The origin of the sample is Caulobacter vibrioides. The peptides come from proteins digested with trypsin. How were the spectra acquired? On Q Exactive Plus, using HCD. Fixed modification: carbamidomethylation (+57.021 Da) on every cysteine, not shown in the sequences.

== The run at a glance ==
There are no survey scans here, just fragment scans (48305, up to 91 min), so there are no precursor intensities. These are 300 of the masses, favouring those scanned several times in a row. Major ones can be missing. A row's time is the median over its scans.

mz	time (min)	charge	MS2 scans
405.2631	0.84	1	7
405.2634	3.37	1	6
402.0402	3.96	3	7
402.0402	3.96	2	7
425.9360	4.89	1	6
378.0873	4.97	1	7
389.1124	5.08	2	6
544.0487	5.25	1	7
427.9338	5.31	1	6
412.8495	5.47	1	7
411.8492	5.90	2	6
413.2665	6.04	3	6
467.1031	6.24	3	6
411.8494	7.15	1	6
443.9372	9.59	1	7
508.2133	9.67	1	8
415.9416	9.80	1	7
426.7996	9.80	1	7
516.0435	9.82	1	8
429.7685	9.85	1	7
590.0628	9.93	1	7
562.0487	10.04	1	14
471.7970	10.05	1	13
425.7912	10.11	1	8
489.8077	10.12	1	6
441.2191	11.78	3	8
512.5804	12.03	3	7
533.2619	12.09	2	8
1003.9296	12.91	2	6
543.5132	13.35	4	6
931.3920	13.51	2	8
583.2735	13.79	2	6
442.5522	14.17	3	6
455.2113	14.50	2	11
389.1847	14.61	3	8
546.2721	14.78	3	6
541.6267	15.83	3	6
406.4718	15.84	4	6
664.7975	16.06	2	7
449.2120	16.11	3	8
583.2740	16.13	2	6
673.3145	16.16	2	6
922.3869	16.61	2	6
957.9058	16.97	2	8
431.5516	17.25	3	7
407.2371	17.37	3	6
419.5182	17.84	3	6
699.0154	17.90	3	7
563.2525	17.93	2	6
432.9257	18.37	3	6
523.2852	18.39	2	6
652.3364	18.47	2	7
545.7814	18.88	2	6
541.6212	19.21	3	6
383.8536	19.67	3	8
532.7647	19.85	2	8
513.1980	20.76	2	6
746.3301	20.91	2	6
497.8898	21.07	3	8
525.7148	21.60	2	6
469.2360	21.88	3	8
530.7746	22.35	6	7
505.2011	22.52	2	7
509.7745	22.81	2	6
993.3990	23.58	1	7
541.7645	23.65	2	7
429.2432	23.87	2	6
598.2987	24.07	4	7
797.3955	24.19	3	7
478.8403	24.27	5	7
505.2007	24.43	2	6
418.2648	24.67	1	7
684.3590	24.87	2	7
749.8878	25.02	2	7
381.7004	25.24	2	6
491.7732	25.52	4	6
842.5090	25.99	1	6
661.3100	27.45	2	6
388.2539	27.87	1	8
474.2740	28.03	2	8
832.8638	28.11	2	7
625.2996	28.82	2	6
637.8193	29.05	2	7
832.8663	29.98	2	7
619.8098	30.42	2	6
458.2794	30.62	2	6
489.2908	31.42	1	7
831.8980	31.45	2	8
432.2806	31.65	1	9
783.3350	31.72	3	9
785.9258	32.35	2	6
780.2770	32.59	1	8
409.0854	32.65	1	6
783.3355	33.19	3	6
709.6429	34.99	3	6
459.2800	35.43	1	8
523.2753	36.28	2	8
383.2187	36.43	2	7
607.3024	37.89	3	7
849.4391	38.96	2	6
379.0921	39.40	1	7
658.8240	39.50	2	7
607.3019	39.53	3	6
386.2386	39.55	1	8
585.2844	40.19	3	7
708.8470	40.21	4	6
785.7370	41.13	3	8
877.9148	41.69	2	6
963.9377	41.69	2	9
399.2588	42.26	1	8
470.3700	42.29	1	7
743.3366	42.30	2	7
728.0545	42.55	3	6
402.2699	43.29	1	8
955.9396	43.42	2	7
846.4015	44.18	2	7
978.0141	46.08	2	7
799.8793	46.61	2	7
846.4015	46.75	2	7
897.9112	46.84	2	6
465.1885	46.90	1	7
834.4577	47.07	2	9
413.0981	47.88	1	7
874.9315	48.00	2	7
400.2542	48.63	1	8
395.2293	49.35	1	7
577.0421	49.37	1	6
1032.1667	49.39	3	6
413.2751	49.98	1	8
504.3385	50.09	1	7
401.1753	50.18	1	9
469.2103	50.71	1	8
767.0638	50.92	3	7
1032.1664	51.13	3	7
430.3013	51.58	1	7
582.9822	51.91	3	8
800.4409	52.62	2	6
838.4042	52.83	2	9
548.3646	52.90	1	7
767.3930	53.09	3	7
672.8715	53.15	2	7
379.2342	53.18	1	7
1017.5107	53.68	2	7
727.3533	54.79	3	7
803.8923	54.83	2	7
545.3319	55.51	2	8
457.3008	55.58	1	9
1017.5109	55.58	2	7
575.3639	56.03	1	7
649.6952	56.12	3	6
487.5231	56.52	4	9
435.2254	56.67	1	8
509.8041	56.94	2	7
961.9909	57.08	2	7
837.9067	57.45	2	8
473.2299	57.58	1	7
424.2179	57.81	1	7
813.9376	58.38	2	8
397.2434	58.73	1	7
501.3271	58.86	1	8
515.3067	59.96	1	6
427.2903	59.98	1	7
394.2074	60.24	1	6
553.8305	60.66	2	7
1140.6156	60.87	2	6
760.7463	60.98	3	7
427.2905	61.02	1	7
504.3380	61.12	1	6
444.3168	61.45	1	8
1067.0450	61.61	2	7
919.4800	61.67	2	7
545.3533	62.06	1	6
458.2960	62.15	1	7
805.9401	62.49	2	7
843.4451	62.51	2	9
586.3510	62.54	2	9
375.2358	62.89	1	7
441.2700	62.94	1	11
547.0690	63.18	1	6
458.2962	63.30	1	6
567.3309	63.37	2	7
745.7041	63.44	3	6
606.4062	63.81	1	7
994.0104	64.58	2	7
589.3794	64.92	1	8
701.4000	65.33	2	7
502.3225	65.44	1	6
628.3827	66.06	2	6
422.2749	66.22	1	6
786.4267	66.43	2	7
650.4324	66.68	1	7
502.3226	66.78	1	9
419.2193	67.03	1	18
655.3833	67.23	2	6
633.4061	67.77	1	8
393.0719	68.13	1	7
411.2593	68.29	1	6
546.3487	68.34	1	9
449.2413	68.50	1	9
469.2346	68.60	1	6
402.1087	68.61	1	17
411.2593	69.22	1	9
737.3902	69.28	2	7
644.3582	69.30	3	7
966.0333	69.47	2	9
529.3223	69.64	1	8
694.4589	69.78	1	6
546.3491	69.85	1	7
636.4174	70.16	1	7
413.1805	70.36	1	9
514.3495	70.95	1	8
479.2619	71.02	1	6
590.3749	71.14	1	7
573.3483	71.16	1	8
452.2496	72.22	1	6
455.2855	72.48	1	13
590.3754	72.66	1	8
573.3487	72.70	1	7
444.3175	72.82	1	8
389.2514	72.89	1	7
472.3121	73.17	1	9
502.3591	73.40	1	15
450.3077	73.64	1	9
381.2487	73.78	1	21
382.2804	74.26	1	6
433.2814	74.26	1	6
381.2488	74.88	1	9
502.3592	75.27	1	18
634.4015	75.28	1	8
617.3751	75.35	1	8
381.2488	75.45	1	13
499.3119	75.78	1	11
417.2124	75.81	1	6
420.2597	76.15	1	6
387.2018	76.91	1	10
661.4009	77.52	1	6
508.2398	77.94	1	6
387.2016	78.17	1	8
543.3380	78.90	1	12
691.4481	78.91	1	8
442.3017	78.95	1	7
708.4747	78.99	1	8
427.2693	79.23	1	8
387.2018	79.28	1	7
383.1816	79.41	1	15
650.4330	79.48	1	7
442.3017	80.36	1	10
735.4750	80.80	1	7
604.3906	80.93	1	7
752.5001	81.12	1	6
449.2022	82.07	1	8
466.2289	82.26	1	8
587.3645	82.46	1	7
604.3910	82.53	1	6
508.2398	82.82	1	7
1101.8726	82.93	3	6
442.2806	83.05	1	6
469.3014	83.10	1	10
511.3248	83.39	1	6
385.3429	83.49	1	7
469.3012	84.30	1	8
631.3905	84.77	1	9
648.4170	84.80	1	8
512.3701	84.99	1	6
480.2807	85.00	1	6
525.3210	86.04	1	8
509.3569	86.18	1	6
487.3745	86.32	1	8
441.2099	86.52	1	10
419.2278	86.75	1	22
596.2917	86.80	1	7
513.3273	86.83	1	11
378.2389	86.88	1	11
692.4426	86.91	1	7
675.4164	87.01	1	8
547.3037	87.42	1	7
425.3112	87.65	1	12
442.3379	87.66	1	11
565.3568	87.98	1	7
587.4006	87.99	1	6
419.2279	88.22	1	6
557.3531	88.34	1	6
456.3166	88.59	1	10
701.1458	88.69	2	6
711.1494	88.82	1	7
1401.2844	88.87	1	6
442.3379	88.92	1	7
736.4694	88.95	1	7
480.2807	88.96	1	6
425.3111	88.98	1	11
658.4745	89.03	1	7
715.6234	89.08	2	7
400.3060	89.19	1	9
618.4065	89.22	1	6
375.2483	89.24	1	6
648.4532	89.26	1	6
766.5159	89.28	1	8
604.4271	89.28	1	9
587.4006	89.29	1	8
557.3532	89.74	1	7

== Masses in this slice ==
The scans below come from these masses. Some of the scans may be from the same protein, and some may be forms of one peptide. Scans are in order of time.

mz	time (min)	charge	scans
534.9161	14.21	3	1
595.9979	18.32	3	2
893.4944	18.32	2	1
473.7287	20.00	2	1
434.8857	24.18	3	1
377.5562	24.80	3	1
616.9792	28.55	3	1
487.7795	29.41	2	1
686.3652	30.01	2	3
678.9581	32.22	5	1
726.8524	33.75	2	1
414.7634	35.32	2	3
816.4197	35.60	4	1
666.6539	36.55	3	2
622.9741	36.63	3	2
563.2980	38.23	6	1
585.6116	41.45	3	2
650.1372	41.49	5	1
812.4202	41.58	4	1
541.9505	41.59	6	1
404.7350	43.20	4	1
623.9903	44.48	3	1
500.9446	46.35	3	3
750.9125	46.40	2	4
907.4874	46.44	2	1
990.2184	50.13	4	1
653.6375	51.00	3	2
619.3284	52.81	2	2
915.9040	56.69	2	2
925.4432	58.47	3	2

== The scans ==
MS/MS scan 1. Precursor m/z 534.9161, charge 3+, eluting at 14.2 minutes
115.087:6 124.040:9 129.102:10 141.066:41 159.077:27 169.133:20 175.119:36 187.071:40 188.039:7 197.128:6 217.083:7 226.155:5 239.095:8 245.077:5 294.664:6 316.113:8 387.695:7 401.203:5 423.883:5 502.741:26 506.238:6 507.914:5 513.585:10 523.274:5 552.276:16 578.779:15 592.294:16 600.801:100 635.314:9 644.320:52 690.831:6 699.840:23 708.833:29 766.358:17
Leading candidate: ADESPVTEADRAGER, probability 99%
Source protein: 3'(2'),5'-bisphosphate nucleotidase CysQ (cysQ, A0A0H3CCK9)
Ion assignments:
600.801 → y11++
644.320 → y12++
187.071 → b2+
175.119 → y1+
708.833 → y13++
159.077 → a2+
502.741 → y9++
699.840 → y13-H2O++
169.133 → int PV-CO
766.358 → y14++
592.294 → y11-NH3++
552.276 → y10++
635.314 → y12-H2O++
316.113 → b3+
387.695 → y7++
217.083 → int ES
197.128 → int PV
294.664 → y5++
245.077 → int DE
401.203 → int VTEA

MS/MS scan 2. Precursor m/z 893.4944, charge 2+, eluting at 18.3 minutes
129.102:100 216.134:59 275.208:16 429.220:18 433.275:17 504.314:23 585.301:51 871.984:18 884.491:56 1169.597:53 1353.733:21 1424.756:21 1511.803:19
Leading candidate: TGRNPATGATIEIAASKK, probability 90%
Source protein: DNA-binding protein HU (CCNA_02416, A0A0H3CAE3)
Ion assignments:
129.102 → y1-H2O+
216.134 → int SK
884.491 → p-H2O++
1169.597 → b12+
585.301 → b12++
504.314 → y5+
1424.756 → b15+
1353.733 → b14+
1511.803 → b16+
429.220 → b4+
433.275 → y4+
275.208 → y2+

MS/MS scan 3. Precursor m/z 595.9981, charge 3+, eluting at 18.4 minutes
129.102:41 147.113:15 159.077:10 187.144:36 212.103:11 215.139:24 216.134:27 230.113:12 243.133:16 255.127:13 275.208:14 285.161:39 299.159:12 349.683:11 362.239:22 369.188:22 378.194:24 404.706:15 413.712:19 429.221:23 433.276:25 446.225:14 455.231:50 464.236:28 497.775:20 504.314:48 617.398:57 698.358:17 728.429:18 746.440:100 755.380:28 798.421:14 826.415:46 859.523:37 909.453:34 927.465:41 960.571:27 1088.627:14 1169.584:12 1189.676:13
Same neutral mass as scan 2, in a different charge state and at about the same time. The peaks in common include that scan's b4+, b12+, y2+, y4+ and y5+.
Leading candidate: TGRNPATGATIEIAASKK, probability 99%
Source protein: DNA-binding protein HU (CCNA_02416, A0A0H3CAE3)
Ion assignments:
746.440 → y7+
617.398 → y6+
455.231 → b10-H2O++
504.314 → y5+
826.415 → b9+
129.102 → y1-H2O+
927.465 → b10+
859.523 → y8+
187.144 → int TI-CO
909.453 → b10-H2O+
464.236 → b10++
755.380 → b8+
216.134 → int SK
960.571 → y9+
433.276 → y4+
378.194 → b8++
215.139 → int TI
429.221 → b4+
362.239 → y3+
369.188 → b8-H2O++
413.712 → b9++
728.429 → y7-H2O+
698.358 → b7+
243.133 → int IE
147.113 → y1+
404.706 → b9-H2O++
275.208 → y2+
798.421 → a9+
1088.627 → y11+
255.127 → b5-NH3++
1189.676 → y12+
1169.584 → b12+
299.159 → b6++
230.113 → int ATG
349.683 → b7++
212.103 → int NP
159.077 → b2+

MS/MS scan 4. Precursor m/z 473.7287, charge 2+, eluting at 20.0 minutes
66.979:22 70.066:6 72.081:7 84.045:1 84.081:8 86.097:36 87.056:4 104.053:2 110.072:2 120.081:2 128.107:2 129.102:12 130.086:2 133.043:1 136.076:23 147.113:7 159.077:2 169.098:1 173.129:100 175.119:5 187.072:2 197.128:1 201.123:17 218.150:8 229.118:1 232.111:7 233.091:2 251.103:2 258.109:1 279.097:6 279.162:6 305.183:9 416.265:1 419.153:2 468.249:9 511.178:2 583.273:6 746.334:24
Leading candidate: SIYDYSAK, probability 99%
Source protein: Glutathione peroxidase (CCNA_01804, A0A0H3C8V1)
Ion assignments:
173.129 → a2+
86.097 → Imm-L/I
746.334 → y6+
136.076 → Imm-Y
201.123 → b2+
129.102 → y1-H2O+
305.183 → y3+
468.249 → y4+
218.150 → y2+
84.081 → Imm-K-NH3
147.113 → y1+
583.273 → y5+
279.097 → int YD
159.077 → int SA
130.086 → y1-NH3+
233.091 → int YS-H2O
251.103 → int YS

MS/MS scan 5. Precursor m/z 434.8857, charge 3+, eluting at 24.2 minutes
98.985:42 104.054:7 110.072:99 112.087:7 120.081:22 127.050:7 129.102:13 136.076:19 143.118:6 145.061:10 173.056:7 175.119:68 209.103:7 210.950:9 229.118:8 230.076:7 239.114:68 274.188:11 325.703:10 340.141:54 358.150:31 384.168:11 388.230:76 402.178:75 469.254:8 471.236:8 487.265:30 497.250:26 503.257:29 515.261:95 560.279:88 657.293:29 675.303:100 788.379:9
Leading candidate: HTYLLDGDNVR, probability 99%
Source protein: Multifunctional fusion protein (cysC, A0A0H3C9Q7)
Ion assignments:
675.303 → y6+
110.072 → Imm-H
515.261 → b4+
560.279 → y5+
388.230 → y3+
402.178 → b3+
175.119 → y1+
239.114 → b2+
487.265 → a4+
657.293 → y6-H2O+
503.257 → y4+
497.250 → b4-H2O+
136.076 → Imm-Y
274.188 → y2+
384.168 → b3-H2O+
145.061 → int DG-CO
229.118 → int LD
230.076 → int DN
173.056 → int DG
112.087 → Imm-R-NH3

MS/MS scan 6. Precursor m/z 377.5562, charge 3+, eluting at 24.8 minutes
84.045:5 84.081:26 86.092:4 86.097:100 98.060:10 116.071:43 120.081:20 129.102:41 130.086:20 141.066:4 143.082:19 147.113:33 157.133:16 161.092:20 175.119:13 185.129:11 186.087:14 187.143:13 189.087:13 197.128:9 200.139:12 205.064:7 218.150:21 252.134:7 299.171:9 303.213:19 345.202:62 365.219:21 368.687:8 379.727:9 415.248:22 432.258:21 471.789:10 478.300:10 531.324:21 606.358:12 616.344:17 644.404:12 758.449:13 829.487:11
Leading candidate: STIANLVEKR, probability 99%
Source protein: Multifunctional fusion protein (cysC, A0A0H3C9Q7)
Ion assignments:
86.097 → Imm-L/I
84.081 → Imm-K-NH3
415.248 → y7++
432.258 → y3+
531.324 → y4+
161.092 → a2+
303.213 → y2+
175.119 → y1+
189.087 → b2+
758.449 → y6+
644.404 → y5+
829.487 → y7+
471.789 → y8++
299.171 → int IAN
379.727 → y6++
84.045 → Imm-E-H2O

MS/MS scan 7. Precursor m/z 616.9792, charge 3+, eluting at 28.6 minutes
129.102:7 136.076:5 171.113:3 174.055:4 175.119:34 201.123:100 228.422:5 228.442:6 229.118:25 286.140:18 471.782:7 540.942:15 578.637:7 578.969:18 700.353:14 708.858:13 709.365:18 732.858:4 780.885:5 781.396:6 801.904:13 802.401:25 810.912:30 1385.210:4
Leading candidate: DLGFTEEDRVENIRR, probability 90%
Source protein: Multifunctional fusion protein (cysC, A0A0H3C9Q7)
Ion assignments:
201.123 → a2+
175.119 → y1+
810.912 → y13++
229.118 → b2+
802.401 → y13-NH3++
286.140 → b3+
709.365 → y11++ 13C
540.942 → y13+++
700.353 → y11-NH3++
708.858 → y11++
801.904 → y13-H2O++
578.637 → y14+++
471.782 → y7++
171.113 → int LG

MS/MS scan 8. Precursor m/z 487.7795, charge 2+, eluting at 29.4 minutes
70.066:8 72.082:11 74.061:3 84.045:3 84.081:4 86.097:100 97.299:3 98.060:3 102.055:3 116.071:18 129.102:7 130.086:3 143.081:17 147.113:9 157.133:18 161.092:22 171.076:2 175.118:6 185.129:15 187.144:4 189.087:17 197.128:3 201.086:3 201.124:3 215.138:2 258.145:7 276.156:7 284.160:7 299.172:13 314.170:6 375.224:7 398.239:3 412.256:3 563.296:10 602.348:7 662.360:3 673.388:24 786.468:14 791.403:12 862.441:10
Compared with scan 6, this peptide measures about 156.10 Da lighter. Shared peaks include scan 6's b2+. Moved by the same mass: scan 6's y2+ to 147.113 (y1+ here), y3+ to 276.156 (y2+ here), y4+ to 375.224 (y3+ here), y6+ to 602.348 (y5+ here), y7+ to 673.388 (y6+ here).
Leading candidate: STIANLVEK, probability 99%
Source protein: Multifunctional fusion protein (cysC, A0A0H3C9Q7)
Ion assignments:
86.097 → Imm-L/I
673.388 → y6+
161.092 → a2+
189.087 → b2+
786.468 → y7+
299.172 → int IAN
72.082 → Imm-V
147.113 → y1+
284.160 → b3-H2O+
375.224 → y3+
276.156 → y2+
129.102 → y1-H2O+
258.145 → y2-H2O+
602.348 → y5+
84.081 → Imm-K-NH3
187.144 → int TI-CO
74.061 → Imm-T
102.055 → Imm-E
84.045 → Imm-E-H2O
197.128 → int TI-H2O
398.239 → int ANLV
412.256 → int IANL
130.086 → y1-NH3+
171.076 → b2-H2O+
215.138 → int TI
Probably mixed in: LAEVTWTR, 2+, precursor 488.27. Ions: y1+ 175.118, b2+ 185.129, b3+ 314.170, y4+ 563.296, y5+ 662.360, y6+ 791.403, y7+ 862.441

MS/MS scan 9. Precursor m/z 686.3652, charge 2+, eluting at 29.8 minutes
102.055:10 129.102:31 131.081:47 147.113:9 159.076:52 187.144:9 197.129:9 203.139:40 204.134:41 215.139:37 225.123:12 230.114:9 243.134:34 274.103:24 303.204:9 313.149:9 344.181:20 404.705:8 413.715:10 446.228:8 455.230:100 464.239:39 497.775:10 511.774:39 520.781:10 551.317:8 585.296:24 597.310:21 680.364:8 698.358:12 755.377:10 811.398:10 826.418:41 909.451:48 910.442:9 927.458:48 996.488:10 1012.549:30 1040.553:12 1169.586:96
Against scan 3, the neutral mass is about 414.26 Da lighter. Shared peaks include that scan's b2+, b7+, b8+, b9+, b9++, b10+, b10++ and b12+. Shifted by that mass: scan 3's y6+ to 203.139 (y2+ here).
Leading candidate: TGRNPATGATIEIA, probability 99%
Source protein: DNA-binding protein HU (CCNA_02416, A0A0H3CAE3)
Ion assignments:
455.230 → b10-H2O++
1169.586 → b12+
159.076 → b2+
927.458 → b10+
909.451 → b10-H2O+
131.081 → a2+
826.418 → b9+
203.139 → y2+
464.239 → b10++
511.774 → b11-H2O++
215.139 → int TI
243.134 → int IE
1012.549 → a11+
585.296 → b12++
597.310 → b6+
344.181 → int TIE
1040.553 → b11+
225.123 → int IE-H2O
698.358 → b7+
413.715 → b9++
520.781 → b11++
755.377 → b8+
102.055 → Imm-E
197.129 → int TI-H2O
230.114 → int ATG
187.144 → int TI-CO
910.442 → b10-NH3+
404.705 → b9-H2O++

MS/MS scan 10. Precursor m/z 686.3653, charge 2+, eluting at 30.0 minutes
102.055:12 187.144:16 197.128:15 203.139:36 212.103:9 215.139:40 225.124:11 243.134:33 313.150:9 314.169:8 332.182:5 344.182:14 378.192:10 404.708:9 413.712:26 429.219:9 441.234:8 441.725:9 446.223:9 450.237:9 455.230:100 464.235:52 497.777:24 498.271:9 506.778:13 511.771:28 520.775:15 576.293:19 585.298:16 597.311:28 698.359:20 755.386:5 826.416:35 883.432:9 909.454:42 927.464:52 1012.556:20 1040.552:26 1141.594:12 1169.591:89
The same precursor as scan 9 and at about the same time. The peaks in common include scan 9's b9++, b10+, b10++, b11+, b11++, b12+, b12++ and y2+.
Leading candidate: TGRNPATGATIEIA, probability 99%
Source protein: DNA-binding protein HU (CCNA_02416, A0A0H3CAE3)
Ion assignments:
455.230 → b10-H2O++
1169.591 → b12+
464.235 → b10++
927.464 → b10+
909.454 → b10-H2O+
215.139 → int TI
203.139 → y2+
826.416 → b9+
243.134 → int IE
597.311 → b6+
511.771 → b11-H2O++
413.712 → b9++
1040.552 → b11+
698.359 → b7+
1012.556 → a11+
576.293 → b12-H2O++
585.298 → b12++
187.144 → int TI-CO
197.128 → int TI-H2O
520.775 → b11++
344.182 → int TIE
1141.594 → a12+
102.055 → Imm-E
225.124 → int IE-H2O
378.192 → b8++
212.103 → int NP
404.708 → b9-H2O++
429.219 → b4+
314.169 → y3-H2O+
332.182 → y3+
755.386 → b8+

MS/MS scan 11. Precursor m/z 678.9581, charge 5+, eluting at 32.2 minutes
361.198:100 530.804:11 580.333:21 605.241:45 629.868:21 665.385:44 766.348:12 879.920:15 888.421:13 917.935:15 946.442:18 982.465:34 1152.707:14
Leading candidate: KVGVKHPDQAVVAVAGPIDHGQVHM(+15.99)TNLDWR, probability 60%; or something else, probability 40%
Source protein: Glucokinase (glk, B8GXA8), if the peptide is right
Ion assignments:
361.198 → y2+
665.385 → b13++
580.333 → b11++
629.868 → b12++
946.442 → y16++
917.935 → y15++
530.804 → b10++

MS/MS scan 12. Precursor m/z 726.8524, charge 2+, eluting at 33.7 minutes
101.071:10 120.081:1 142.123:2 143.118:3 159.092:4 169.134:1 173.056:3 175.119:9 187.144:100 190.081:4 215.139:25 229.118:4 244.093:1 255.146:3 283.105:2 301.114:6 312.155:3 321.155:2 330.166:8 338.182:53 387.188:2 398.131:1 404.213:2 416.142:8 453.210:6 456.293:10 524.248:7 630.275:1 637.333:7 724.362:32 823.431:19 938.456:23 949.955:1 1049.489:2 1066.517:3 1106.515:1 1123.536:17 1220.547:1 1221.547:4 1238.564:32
Leading candidate: TLDGQDVSLADYR, probability 99%
Source protein: Glutathione peroxidase (CCNA_01804, A0A0H3C8V1)
Ion assignments:
187.144 → a2+
338.182 → y2+
724.362 → y6+
1238.564 → y11+
215.139 → b2+
938.456 → y8+
823.431 → y7+
1123.536 → y10+
101.071 → Imm-Q
175.119 → y1+
416.142 → int DGQD
330.166 → b3+
637.333 → y5+
524.248 → y4+
301.114 → int DGQ
453.210 → y3+
1221.547 → y11-NH3+
229.118 → int LD
1066.517 → y9+
173.056 → int DG
312.155 → b3-H2O+
387.188 → b4+
1049.489 → y9-NH3+
321.155 → y2-NH3+
1220.547 → y11-H2O+
244.093 → int QD
1106.515 → y10-NH3+
630.275 → b6+

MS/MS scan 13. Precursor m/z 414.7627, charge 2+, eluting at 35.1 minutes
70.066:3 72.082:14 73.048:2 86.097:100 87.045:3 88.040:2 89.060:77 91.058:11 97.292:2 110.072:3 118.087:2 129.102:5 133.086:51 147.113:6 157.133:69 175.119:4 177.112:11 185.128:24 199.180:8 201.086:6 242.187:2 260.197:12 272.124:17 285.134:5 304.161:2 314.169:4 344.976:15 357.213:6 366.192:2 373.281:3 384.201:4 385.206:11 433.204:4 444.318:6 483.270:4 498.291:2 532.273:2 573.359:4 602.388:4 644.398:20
Leading candidate: ALAEALLK, probability 99%
Source protein: Serine hydroxymethyltransferase (glyA, Q9A8J6)
Ion assignments:
86.097 → Imm-L/I
157.133 → a2+
185.128 → b2+
644.398 → y6+
272.124 → int AEA
260.197 → y2+
385.206 → b4+
357.213 → a4+
147.113 → y1+
201.086 → int AE
444.318 → y4+
129.102 → y1-H2O+
573.359 → y5+
314.169 → int LAE
373.281 → y3+
242.187 → y2-H2O+

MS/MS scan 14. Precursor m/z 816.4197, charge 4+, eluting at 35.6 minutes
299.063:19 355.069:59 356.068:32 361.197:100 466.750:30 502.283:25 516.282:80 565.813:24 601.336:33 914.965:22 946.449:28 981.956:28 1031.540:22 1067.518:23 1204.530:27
Leading candidate: VGVKHPDQAVVAVAGPIDHGQVHM(+15.99)TNLDWR, probability 60%; or something else, probability 40%
Source protein: Glucokinase (glk, B8GXA8), if the peptide is right
Ion assignments:
361.197 → y2+
516.282 → b10++
601.336 → b12++
466.750 → b9++
946.449 → y16++
981.956 → y17++
565.813 → b11++

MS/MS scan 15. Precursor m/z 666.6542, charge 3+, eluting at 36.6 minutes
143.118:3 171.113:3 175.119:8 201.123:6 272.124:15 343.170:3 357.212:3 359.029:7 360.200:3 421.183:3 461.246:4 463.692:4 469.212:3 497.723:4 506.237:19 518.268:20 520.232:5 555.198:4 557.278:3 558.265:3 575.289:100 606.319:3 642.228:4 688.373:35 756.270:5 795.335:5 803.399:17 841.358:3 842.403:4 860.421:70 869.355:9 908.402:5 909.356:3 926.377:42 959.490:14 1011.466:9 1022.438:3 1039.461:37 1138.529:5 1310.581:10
Leading candidate: MDGNHSGGLGLVGDIGGTNAR, probability 99%
Source protein: Glucokinase (glk, B8GXA8)
Ion assignments:
575.289 → y6+
860.421 → y9+
926.377 → b10+
1039.461 → b11+
688.373 → y7+
518.268 → y5+
803.399 → y8+
272.124 → int VGD
959.490 → y10+
1310.581 → b14+
1011.466 → a11+
869.355 → b9+
175.119 → y1+
520.232 → b11++
756.270 → b8+
1138.529 → b12+
642.228 → b6+
555.198 → b5+
842.403 → y9-H2O+
461.246 → y4+
463.692 → b10++
557.278 → y6-H2O+
909.356 → b10-NH3+
171.113 → int GL
558.265 → y6-NH3+
841.358 → a9+
143.118 → int GL-CO
1022.438 → b11-NH3+
360.200 → y3+
343.170 → y3-NH3+

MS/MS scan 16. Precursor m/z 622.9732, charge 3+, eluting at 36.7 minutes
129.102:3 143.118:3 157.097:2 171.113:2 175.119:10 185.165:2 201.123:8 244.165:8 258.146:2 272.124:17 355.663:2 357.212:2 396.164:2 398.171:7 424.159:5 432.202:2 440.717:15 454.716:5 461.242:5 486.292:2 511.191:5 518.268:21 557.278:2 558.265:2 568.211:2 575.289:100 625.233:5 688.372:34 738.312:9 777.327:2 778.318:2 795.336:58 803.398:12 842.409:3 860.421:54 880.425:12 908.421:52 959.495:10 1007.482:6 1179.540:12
Relative to scan 15, the neutral mass is about 131.04 Da lighter. Shared peaks include that scan's y1+, y4+, y5+, y6+, y7+, y8+, y9+ and y10+. Moved by the same mass: scan 15's b5+ to 424.159 (b4+ here), b6+ to 511.191 (b5+ here), b8+ to 625.233 (b7+ here), b9+ to 738.312 (b8+ here), b10+ to 795.336 (b9+ here).
Leading candidate: DGNHSGGLGLVGDIGGTNAR, probability 99%
Source protein: Glucokinase (glk, B8GXA8)
Ion assignments:
575.289 → y6+
795.336 → b9+
860.421 → y9+
908.421 → b10+
688.372 → y7+
518.268 → y5+
272.124 → int VGD
1179.540 → b13+
803.398 → y8+
880.425 → a10+
959.495 → y10+
175.119 → y1+
738.312 → b8+
398.171 → b9++
1007.482 → b11+
424.159 → b4+
625.233 → b7+
511.191 → b5+
454.716 → b10++
461.242 → y4+
842.409 → y9-H2O+
129.102 → int VG-CO
143.118 → int GL-CO
777.327 → b9-H2O+
557.278 → y6-H2O+
396.164 → a4+
778.318 → b9-NH3+
558.265 → y6-NH3+
157.097 → int VG
568.211 → b6+
171.113 → int GL

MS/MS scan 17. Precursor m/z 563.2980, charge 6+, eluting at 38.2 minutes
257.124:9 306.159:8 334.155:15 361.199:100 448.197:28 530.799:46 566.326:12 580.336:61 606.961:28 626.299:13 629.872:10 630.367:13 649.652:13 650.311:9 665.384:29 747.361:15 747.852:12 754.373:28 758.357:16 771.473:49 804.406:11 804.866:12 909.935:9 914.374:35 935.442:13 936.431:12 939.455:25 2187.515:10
Leading candidate: KVGVKHPDQAVVAVAGPIDHGQVHMTNLDWR, probability 90%
Source protein: Glucokinase (glk, B8GXA8)
Ion assignments:
361.199 → y2+
580.336 → b11++
530.799 → b10++
665.384 → b13++
606.961 → y15+++
747.361 → y12++
649.652 → y17+++
935.442 → y7+
804.866 → y13++
804.406 → y6+
629.872 → b12++
650.311 → y10++
909.935 → y15++

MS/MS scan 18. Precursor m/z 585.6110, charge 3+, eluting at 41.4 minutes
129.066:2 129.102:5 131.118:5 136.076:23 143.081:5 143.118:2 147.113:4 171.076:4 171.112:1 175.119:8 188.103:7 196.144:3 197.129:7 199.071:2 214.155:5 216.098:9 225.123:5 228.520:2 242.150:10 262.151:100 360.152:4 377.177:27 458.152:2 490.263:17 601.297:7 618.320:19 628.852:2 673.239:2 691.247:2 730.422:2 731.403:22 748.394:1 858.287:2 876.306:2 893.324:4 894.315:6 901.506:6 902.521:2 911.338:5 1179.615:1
Leading candidate: MIFEDQMAALEVDSR, probability 60%; or something else, probability 40%
Source protein: Multifunctional fusion protein (cysC, A0A0H3C9Q7), if the peptide is right
Ion assignments:
262.151 → y2+
377.177 → y3+
175.119 → y1+
143.081 → int AA
360.152 → y3-NH3+

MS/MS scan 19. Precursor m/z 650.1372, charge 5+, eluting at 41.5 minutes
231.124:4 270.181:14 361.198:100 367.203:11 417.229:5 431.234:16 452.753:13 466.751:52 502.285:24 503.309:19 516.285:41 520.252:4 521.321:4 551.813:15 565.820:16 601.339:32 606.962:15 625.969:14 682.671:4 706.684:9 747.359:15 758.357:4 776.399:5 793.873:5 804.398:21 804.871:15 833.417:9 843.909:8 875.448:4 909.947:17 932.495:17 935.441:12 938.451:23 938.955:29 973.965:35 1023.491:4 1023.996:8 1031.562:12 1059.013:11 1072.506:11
Compared with scan 17, the neutral mass is about 128.09 Da lighter. Recurring here: scan 17's y2+, y6+, y7+, y12++, y13++, y15++ and y15+++. Shifted by that mass, divided by the ion's charge: that scan's b10++ to 466.751 (b9++ here), b11++ to 516.285 (b10++ here), b12++ to 565.820 (b11++ here), b13++ to 601.339 (b12++ here).
Leading candidate: VGVKHPDQAVVAVAGPIDHGQVHMTNLDWR, probability 99%
Source protein: Glucokinase (glk, B8GXA8)
Ion assignments:
361.198 → y2+
466.751 → b9++
516.285 → b10++
973.965 → y17++
601.339 → b12++
938.955 → y16++ 13C
938.451 → y16++
804.398 → y6+
503.309 → b5-H2O+
932.495 → b9+
909.947 → y15++
565.820 → b11++
431.234 → b8++
804.871 → y13++
747.359 → y12++
606.962 → y15+++
270.181 → int AVV
625.969 → y16+++
935.441 → y7+
1031.562 → b10+
367.203 → b7++
1059.013 → y19++
1072.506 → y8+
682.671 → y18+++
521.321 → b5+
520.252 → int PIDHG

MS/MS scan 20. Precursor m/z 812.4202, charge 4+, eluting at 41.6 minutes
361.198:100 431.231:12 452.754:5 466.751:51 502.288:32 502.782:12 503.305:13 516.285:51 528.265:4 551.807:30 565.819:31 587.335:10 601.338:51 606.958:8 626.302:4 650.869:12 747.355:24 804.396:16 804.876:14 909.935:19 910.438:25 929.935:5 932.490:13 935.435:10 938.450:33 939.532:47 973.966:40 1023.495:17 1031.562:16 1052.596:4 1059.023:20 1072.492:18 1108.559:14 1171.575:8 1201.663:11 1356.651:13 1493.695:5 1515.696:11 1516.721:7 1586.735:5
Same neutral mass as scan 19, at another charge and at about the same time. Recurring here: that scan's y8+, y12++, y13++, y15++, y15+++, y16++, y17++ and y19++.
Leading candidate: VGVKHPDQAVVAVAGPIDHGQVHMTNLDWR, probability 99%
Source protein: Glucokinase (glk, B8GXA8)
Ion assignments:
361.198 → y2+
516.285 → b10++
466.751 → b9++
601.338 → b12++
973.966 → y17++
938.450 → y16++
565.819 → b11++
910.438 → y15++ 13C
747.355 → y12++
1059.023 → y19++
909.935 → y15++
1072.492 → y8+
1023.495 → y18++
804.396 → y6+
1031.562 → b10+
1108.559 → y20++
804.876 → y13++
503.305 → b5-H2O+
932.490 → b9+
1356.651 → y11+
431.231 → b8++
650.869 → b13++
1201.663 → b12+
935.435 → y7+
606.958 → y15+++
1171.575 → y9+
1493.695 → y12+
929.935 → y16-NH3++

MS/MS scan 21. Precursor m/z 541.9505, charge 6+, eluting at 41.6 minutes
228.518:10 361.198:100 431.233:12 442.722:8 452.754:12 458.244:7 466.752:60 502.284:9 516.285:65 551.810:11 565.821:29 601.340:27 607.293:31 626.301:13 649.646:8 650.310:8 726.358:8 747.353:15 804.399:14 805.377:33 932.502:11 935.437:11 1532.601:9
Same neutral mass as scan 20, in a different charge state and at about the same time. Recurring here: scan 20's b9++, b10++, b11++, b12++, y2+, y6+, y7+ and y12++.
Leading candidate: VGVKHPDQAVVAVAGPIDHGQVHMTNLDWR, probability 90%
Source protein: Glucokinase (glk, B8GXA8)
Ion assignments:
361.198 → y2+
516.285 → b10++
466.752 → b9++
565.821 → b11++
601.340 → b12++
747.353 → y12++
804.399 → y6+
431.233 → b8++
935.437 → y7+
932.502 → b9+
649.646 → y17+++
650.310 → y10++
458.244 → b9-NH3++

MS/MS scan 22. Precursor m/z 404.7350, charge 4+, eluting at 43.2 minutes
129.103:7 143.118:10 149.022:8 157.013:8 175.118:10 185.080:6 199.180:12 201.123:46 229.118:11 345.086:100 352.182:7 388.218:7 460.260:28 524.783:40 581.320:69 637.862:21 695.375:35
Leading candidate: IIDILEKSPFRER, probability 99%
Source protein: Glucokinase (glk, B8GXA8)
Ion assignments:
581.320 → y9++
201.123 → int ID-CO
524.783 → y8++
695.375 → y11++
460.260 → y3+
637.862 → y10++
199.180 → a2+
229.118 → int ID
175.118 → y1+

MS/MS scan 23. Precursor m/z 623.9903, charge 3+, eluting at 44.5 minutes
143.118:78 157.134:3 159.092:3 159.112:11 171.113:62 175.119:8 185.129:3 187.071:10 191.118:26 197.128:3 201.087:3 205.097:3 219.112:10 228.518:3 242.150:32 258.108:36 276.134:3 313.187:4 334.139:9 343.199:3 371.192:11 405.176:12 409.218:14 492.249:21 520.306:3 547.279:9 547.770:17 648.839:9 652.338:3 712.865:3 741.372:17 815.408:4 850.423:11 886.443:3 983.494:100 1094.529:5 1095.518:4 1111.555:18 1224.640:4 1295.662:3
Leading candidate: AVAFGEALQPSFKDYAR, probability 99%
Source protein: Serine hydroxymethyltransferase (glyA, Q9A8J6)
Ion assignments:
983.494 → y8+
143.118 → a2+
171.113 → b2+
258.108 → int GEA
242.150 → b3+
191.118 → int AF-CO
492.249 → y8++
1111.555 → y9+
547.770 → y9-NH3++
741.372 → y13++
409.218 → y3+
405.176 → int AFGE
371.192 → int GEAL
850.423 → y15++
187.071 → int GE
219.112 → int AF
547.279 → y9-H2O++
334.139 → int FGE
175.119 → y1+
1094.529 → y9-NH3+
313.187 → int ALQ
1224.640 → y10+
157.134 → int AL-CO
185.129 → int AL
205.097 → int FG
201.087 → int EA
652.338 → y5+
886.443 → y7+
712.865 → y12++
1295.662 → y11+
276.134 → int AFG

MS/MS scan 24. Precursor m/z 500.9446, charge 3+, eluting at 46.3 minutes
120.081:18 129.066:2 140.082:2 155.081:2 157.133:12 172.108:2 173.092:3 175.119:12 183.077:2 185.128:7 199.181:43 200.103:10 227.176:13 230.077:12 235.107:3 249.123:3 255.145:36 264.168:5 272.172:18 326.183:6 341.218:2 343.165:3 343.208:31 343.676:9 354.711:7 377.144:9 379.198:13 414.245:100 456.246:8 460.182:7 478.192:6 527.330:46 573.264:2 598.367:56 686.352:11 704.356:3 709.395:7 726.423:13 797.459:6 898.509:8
Leading candidate: LINDFTAQALAAPR, probability 99%
Source protein: Glucokinase (glk, B8GXA8)
Ion assignments:
414.245 → y4+
598.367 → y6+
527.330 → y5+
199.181 → a2+
255.145 → y2-NH3+
343.208 → y3+
120.081 → Imm-F
272.172 → y2+
726.423 → y7+
227.176 → b2+
230.077 → int ND
157.133 → int AL-CO
175.119 → y1+
686.352 → b6-H2O+
200.103 → int AQ
377.144 → int NDF
456.246 → b4+
898.509 → y9+
185.128 → int AL
709.395 → y7-NH3+
797.459 → y8+
326.183 → y3-NH3+
478.192 → int NDFT
264.168 → y5++
704.356 → b6+
173.092 → int TA
249.123 → int FT
341.218 → b3+
172.108 → y3++
155.081 → int TA-H2O

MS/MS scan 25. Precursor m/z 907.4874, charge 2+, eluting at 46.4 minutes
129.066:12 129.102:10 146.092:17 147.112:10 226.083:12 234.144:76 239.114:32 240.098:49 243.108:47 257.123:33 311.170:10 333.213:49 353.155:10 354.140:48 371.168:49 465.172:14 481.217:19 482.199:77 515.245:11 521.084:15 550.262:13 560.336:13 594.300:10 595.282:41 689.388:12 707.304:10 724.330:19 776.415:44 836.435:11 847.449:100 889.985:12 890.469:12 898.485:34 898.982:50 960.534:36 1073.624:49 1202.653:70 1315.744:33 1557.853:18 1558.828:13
Leading candidate: QQNQIELIASENIVSK, probability 99%
Source protein: Serine hydroxymethyltransferase (glyA, Q9A8J6)
Ion assignments:
847.449 → y8+
482.199 → b4-NH3+
234.144 → y2+
1202.653 → y11+
898.982 → p-NH3++
240.098 → b2-NH3+
333.213 → y3+
1073.624 → y10+
371.168 → b3+
354.140 → b3-NH3+
243.108 → int QN
776.415 → y7+
595.282 → b5-NH3+
960.534 → y9+
898.485 → p-H2O++
1315.744 → y12+
257.123 → b2+
239.114 → b2-H2O+
481.217 → b4-H2O+
724.330 → b6-NH3+
1557.853 → y14+
560.336 → y5+
689.388 → y6+
836.435 → b7-H2O+
129.102 → y1-H2O+
594.300 → b5-H2O+
147.112 → y1+
353.155 → b3-H2O+

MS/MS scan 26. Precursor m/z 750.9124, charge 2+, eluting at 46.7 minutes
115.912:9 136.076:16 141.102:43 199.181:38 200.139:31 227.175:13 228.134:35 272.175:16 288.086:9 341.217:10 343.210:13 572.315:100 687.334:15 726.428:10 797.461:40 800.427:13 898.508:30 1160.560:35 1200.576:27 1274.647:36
The same neutral mass as scan 24, in a different charge state and at about the same time. Recurring here: scan 24's b2+, b3+, y3+, y7+, y8+ and y9+.
Leading candidate: LINDFTAQALAAPR, probability 99%
Source protein: Glucokinase (glk, B8GXA8)
Ion assignments:
797.461 → y8+
199.181 → a2+
1274.647 → y12+
228.134 → int IN
200.139 → int IN-CO
898.508 → y9+
687.334 → b6-NH3+
227.175 → b2+
343.210 → y3+
341.217 → b3+
726.428 → y7+

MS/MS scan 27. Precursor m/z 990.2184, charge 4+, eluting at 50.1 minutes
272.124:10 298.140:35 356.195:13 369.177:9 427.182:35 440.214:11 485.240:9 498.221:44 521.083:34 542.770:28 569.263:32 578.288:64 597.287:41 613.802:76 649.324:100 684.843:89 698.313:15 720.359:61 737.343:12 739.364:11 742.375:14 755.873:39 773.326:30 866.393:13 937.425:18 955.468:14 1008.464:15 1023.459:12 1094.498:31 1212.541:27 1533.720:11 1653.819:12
Leading candidate: unassigned

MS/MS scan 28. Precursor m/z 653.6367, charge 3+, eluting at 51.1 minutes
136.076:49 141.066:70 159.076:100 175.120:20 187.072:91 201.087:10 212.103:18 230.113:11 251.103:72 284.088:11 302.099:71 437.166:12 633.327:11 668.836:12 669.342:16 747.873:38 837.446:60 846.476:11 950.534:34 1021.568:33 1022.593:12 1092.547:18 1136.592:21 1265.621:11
Leading candidate: GEDYGTAEDAIEEYLRK, probability 99%
Source protein: Glucokinase (glk, B8GXA8)
Ion assignments:
159.076 → a2+
187.072 → b2+
302.099 → b3+
837.446 → y6+
136.076 → Imm-Y
747.873 → y13++
950.534 → y7+
1021.568 → y8+
1136.592 → y9+
212.103 → int GTA-H2O
669.342 → y11++ 13C
668.836 → y11++
437.166 → int DYGT
1265.621 → y10+
633.327 → y10++
230.113 → int GTA
284.088 → b3-H2O+
201.087 → int AE

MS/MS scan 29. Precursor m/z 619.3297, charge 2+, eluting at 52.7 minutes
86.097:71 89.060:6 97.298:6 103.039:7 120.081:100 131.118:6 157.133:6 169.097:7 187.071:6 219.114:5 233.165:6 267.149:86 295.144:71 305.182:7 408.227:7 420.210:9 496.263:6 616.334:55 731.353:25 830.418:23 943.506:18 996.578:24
Leading candidate: FFLVDPVDGTK, probability 99%
Source protein: 3'(2'),5'-bisphosphate nucleotidase CysQ (cysQ, A0A0H3CCK9)
Ion assignments:
120.081 → Imm-F
267.149 → a2+
295.144 → b2+
86.097 → Imm-L/I
616.334 → y6+
731.353 → y7+
830.418 → y8+
943.506 → y9+
420.210 → y4+
408.227 → b3+
305.182 → y3+

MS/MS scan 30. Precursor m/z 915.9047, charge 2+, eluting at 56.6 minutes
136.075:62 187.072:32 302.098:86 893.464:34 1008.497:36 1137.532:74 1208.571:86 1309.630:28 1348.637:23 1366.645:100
Relative to scan 28, the neutral mass is about 128.09 Da lighter. The peaks in common include scan 28's b2+ and b3+. Moved by the same mass: that scan's y8+ to 893.464 (y7+ here), y9+ to 1008.497 (y8+ here), y10+ to 1137.532 (y9+ here).
Leading candidate: GEDYGTAEDAIEEYLR, probability 99%
Source protein: Glucokinase (glk, B8GXA8)
Ion assignments:
1366.645 → y12+
302.098 → b3+
1208.571 → y10+
1137.532 → y9+
136.075 → Imm-Y
1008.497 → y8+
893.464 → y7+
187.072 → b2+
1309.630 → y11+
1348.637 → y12-H2O+

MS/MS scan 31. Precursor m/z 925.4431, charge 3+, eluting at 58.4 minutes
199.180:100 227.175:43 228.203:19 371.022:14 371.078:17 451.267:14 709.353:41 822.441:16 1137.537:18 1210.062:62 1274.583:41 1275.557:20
Leading candidate: LIEPTAYRGEDYGTAEDAIEEYLR, probability 90%
Source protein: Glucokinase (glk, B8GXA8)
Ion assignments:
199.180 → a2+
1210.062 → y21++
227.175 → b2+
1274.583 → y22++
709.353 → y5+
1137.537 → y9+
822.441 → y6+
451.267 → y3+

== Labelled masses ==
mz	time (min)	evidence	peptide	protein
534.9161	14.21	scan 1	ADESPVTEADRAGER	cysQ
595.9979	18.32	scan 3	TGRNPATGATIEIAASKK	DNA-binding protein HU (A0A0H3CAE3)
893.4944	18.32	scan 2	TGRNPATGATIEIAASKK	DNA-binding protein HU (A0A0H3CAE3)
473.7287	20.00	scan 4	SIYDYSAK	Glutathione peroxidase (A0A0H3C8V1)
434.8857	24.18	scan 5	HTYLLDGDNVR	cysC
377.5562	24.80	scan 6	STIANLVEKR	cysC
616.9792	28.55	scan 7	DLGFTEEDRVENIRR	cysC
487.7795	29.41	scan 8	STIANLVEK	cysC
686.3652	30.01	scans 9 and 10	TGRNPATGATIEIA	DNA-binding protein HU (A0A0H3CAE3)
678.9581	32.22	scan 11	KVGVKHPDQAVVAVAGPIDHGQVHM(+15.99)TNLDWR (uncertain)	glk, if the peptide is right
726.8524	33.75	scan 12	TLDGQDVSLADYR	Glutathione peroxidase (A0A0H3C8V1)
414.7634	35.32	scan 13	ALAEALLK	glyA
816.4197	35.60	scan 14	VGVKHPDQAVVAVAGPIDHGQVHM(+15.99)TNLDWR (uncertain)	glk, if the peptide is right
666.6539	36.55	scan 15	MDGNHSGGLGLVGDIGGTNAR	glk
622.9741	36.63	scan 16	DGNHSGGLGLVGDIGGTNAR	glk
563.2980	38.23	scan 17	KVGVKHPDQAVVAVAGPIDHGQVHMTNLDWR	glk
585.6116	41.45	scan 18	MIFEDQMAALEVDSR (uncertain)	cysC, if the peptide is right
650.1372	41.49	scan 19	VGVKHPDQAVVAVAGPIDHGQVHMTNLDWR	glk
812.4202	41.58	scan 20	VGVKHPDQAVVAVAGPIDHGQVHMTNLDWR	glk
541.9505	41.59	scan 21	VGVKHPDQAVVAVAGPIDHGQVHMTNLDWR	glk
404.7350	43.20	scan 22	IIDILEKSPFRER	glk
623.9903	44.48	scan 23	AVAFGEALQPSFKDYAR	glyA
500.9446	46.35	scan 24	LINDFTAQALAAPR	glk
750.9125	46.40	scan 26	LINDFTAQALAAPR	glk
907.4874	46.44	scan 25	QQNQIELIASENIVSK	glyA
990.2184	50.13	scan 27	unassigned	-
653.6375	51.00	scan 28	GEDYGTAEDAIEEYLRK	glk
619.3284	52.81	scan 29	FFLVDPVDGTK	cysQ
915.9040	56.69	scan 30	GEDYGTAEDAIEEYLR	glk
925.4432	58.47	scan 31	LIEPTAYRGEDYGTAEDAIEEYLR	glk

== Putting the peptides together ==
- Scans 1 and 29: 2 peptides of 3'(2'),5'-bisphosphate nucleotidase CysQ (cysQ, A0A0H3CCK9). These scans cover residues 43-57 and 91-101 of its 265 residues.
- Scans 2, 3, 9 and 10: 2 peptides of DNA-binding protein HU (CCNA_02416, A0A0H3CAE3). These scans cover residues 60-77 of its 92 residues.
- Scans 4 and 12: 2 peptides of Glutathione peroxidase (CCNA_01804, A0A0H3C8V1). These scans cover residues 4-24 of its 160 residues.
- Scans 5, 6, 7 and 8: 4 peptides of Multifunctional fusion protein (cysC, A0A0H3C9Q7). These scans cover residues 474-483, 490-500 and 506-520 of its 635 residues. Scan 18 may belong here too.
- Scans 13, 23 and 25: 3 peptides of Serine hydroxymethyltransferase (glyA, Q9A8J6). These scans cover residues 33-48, 279-295 and 303-310 of its 429 residues.
- Scans 15, 16, 17, 19, 20, 21, 22, 24, 26, 28, 30 and 31: 9 peptides of Glucokinase (glk, B8GXA8). These scans cover residues 1-21, 34-88, 105-118 and 277-289 of its 331 residues. Scans 11 and 14 may belong here too.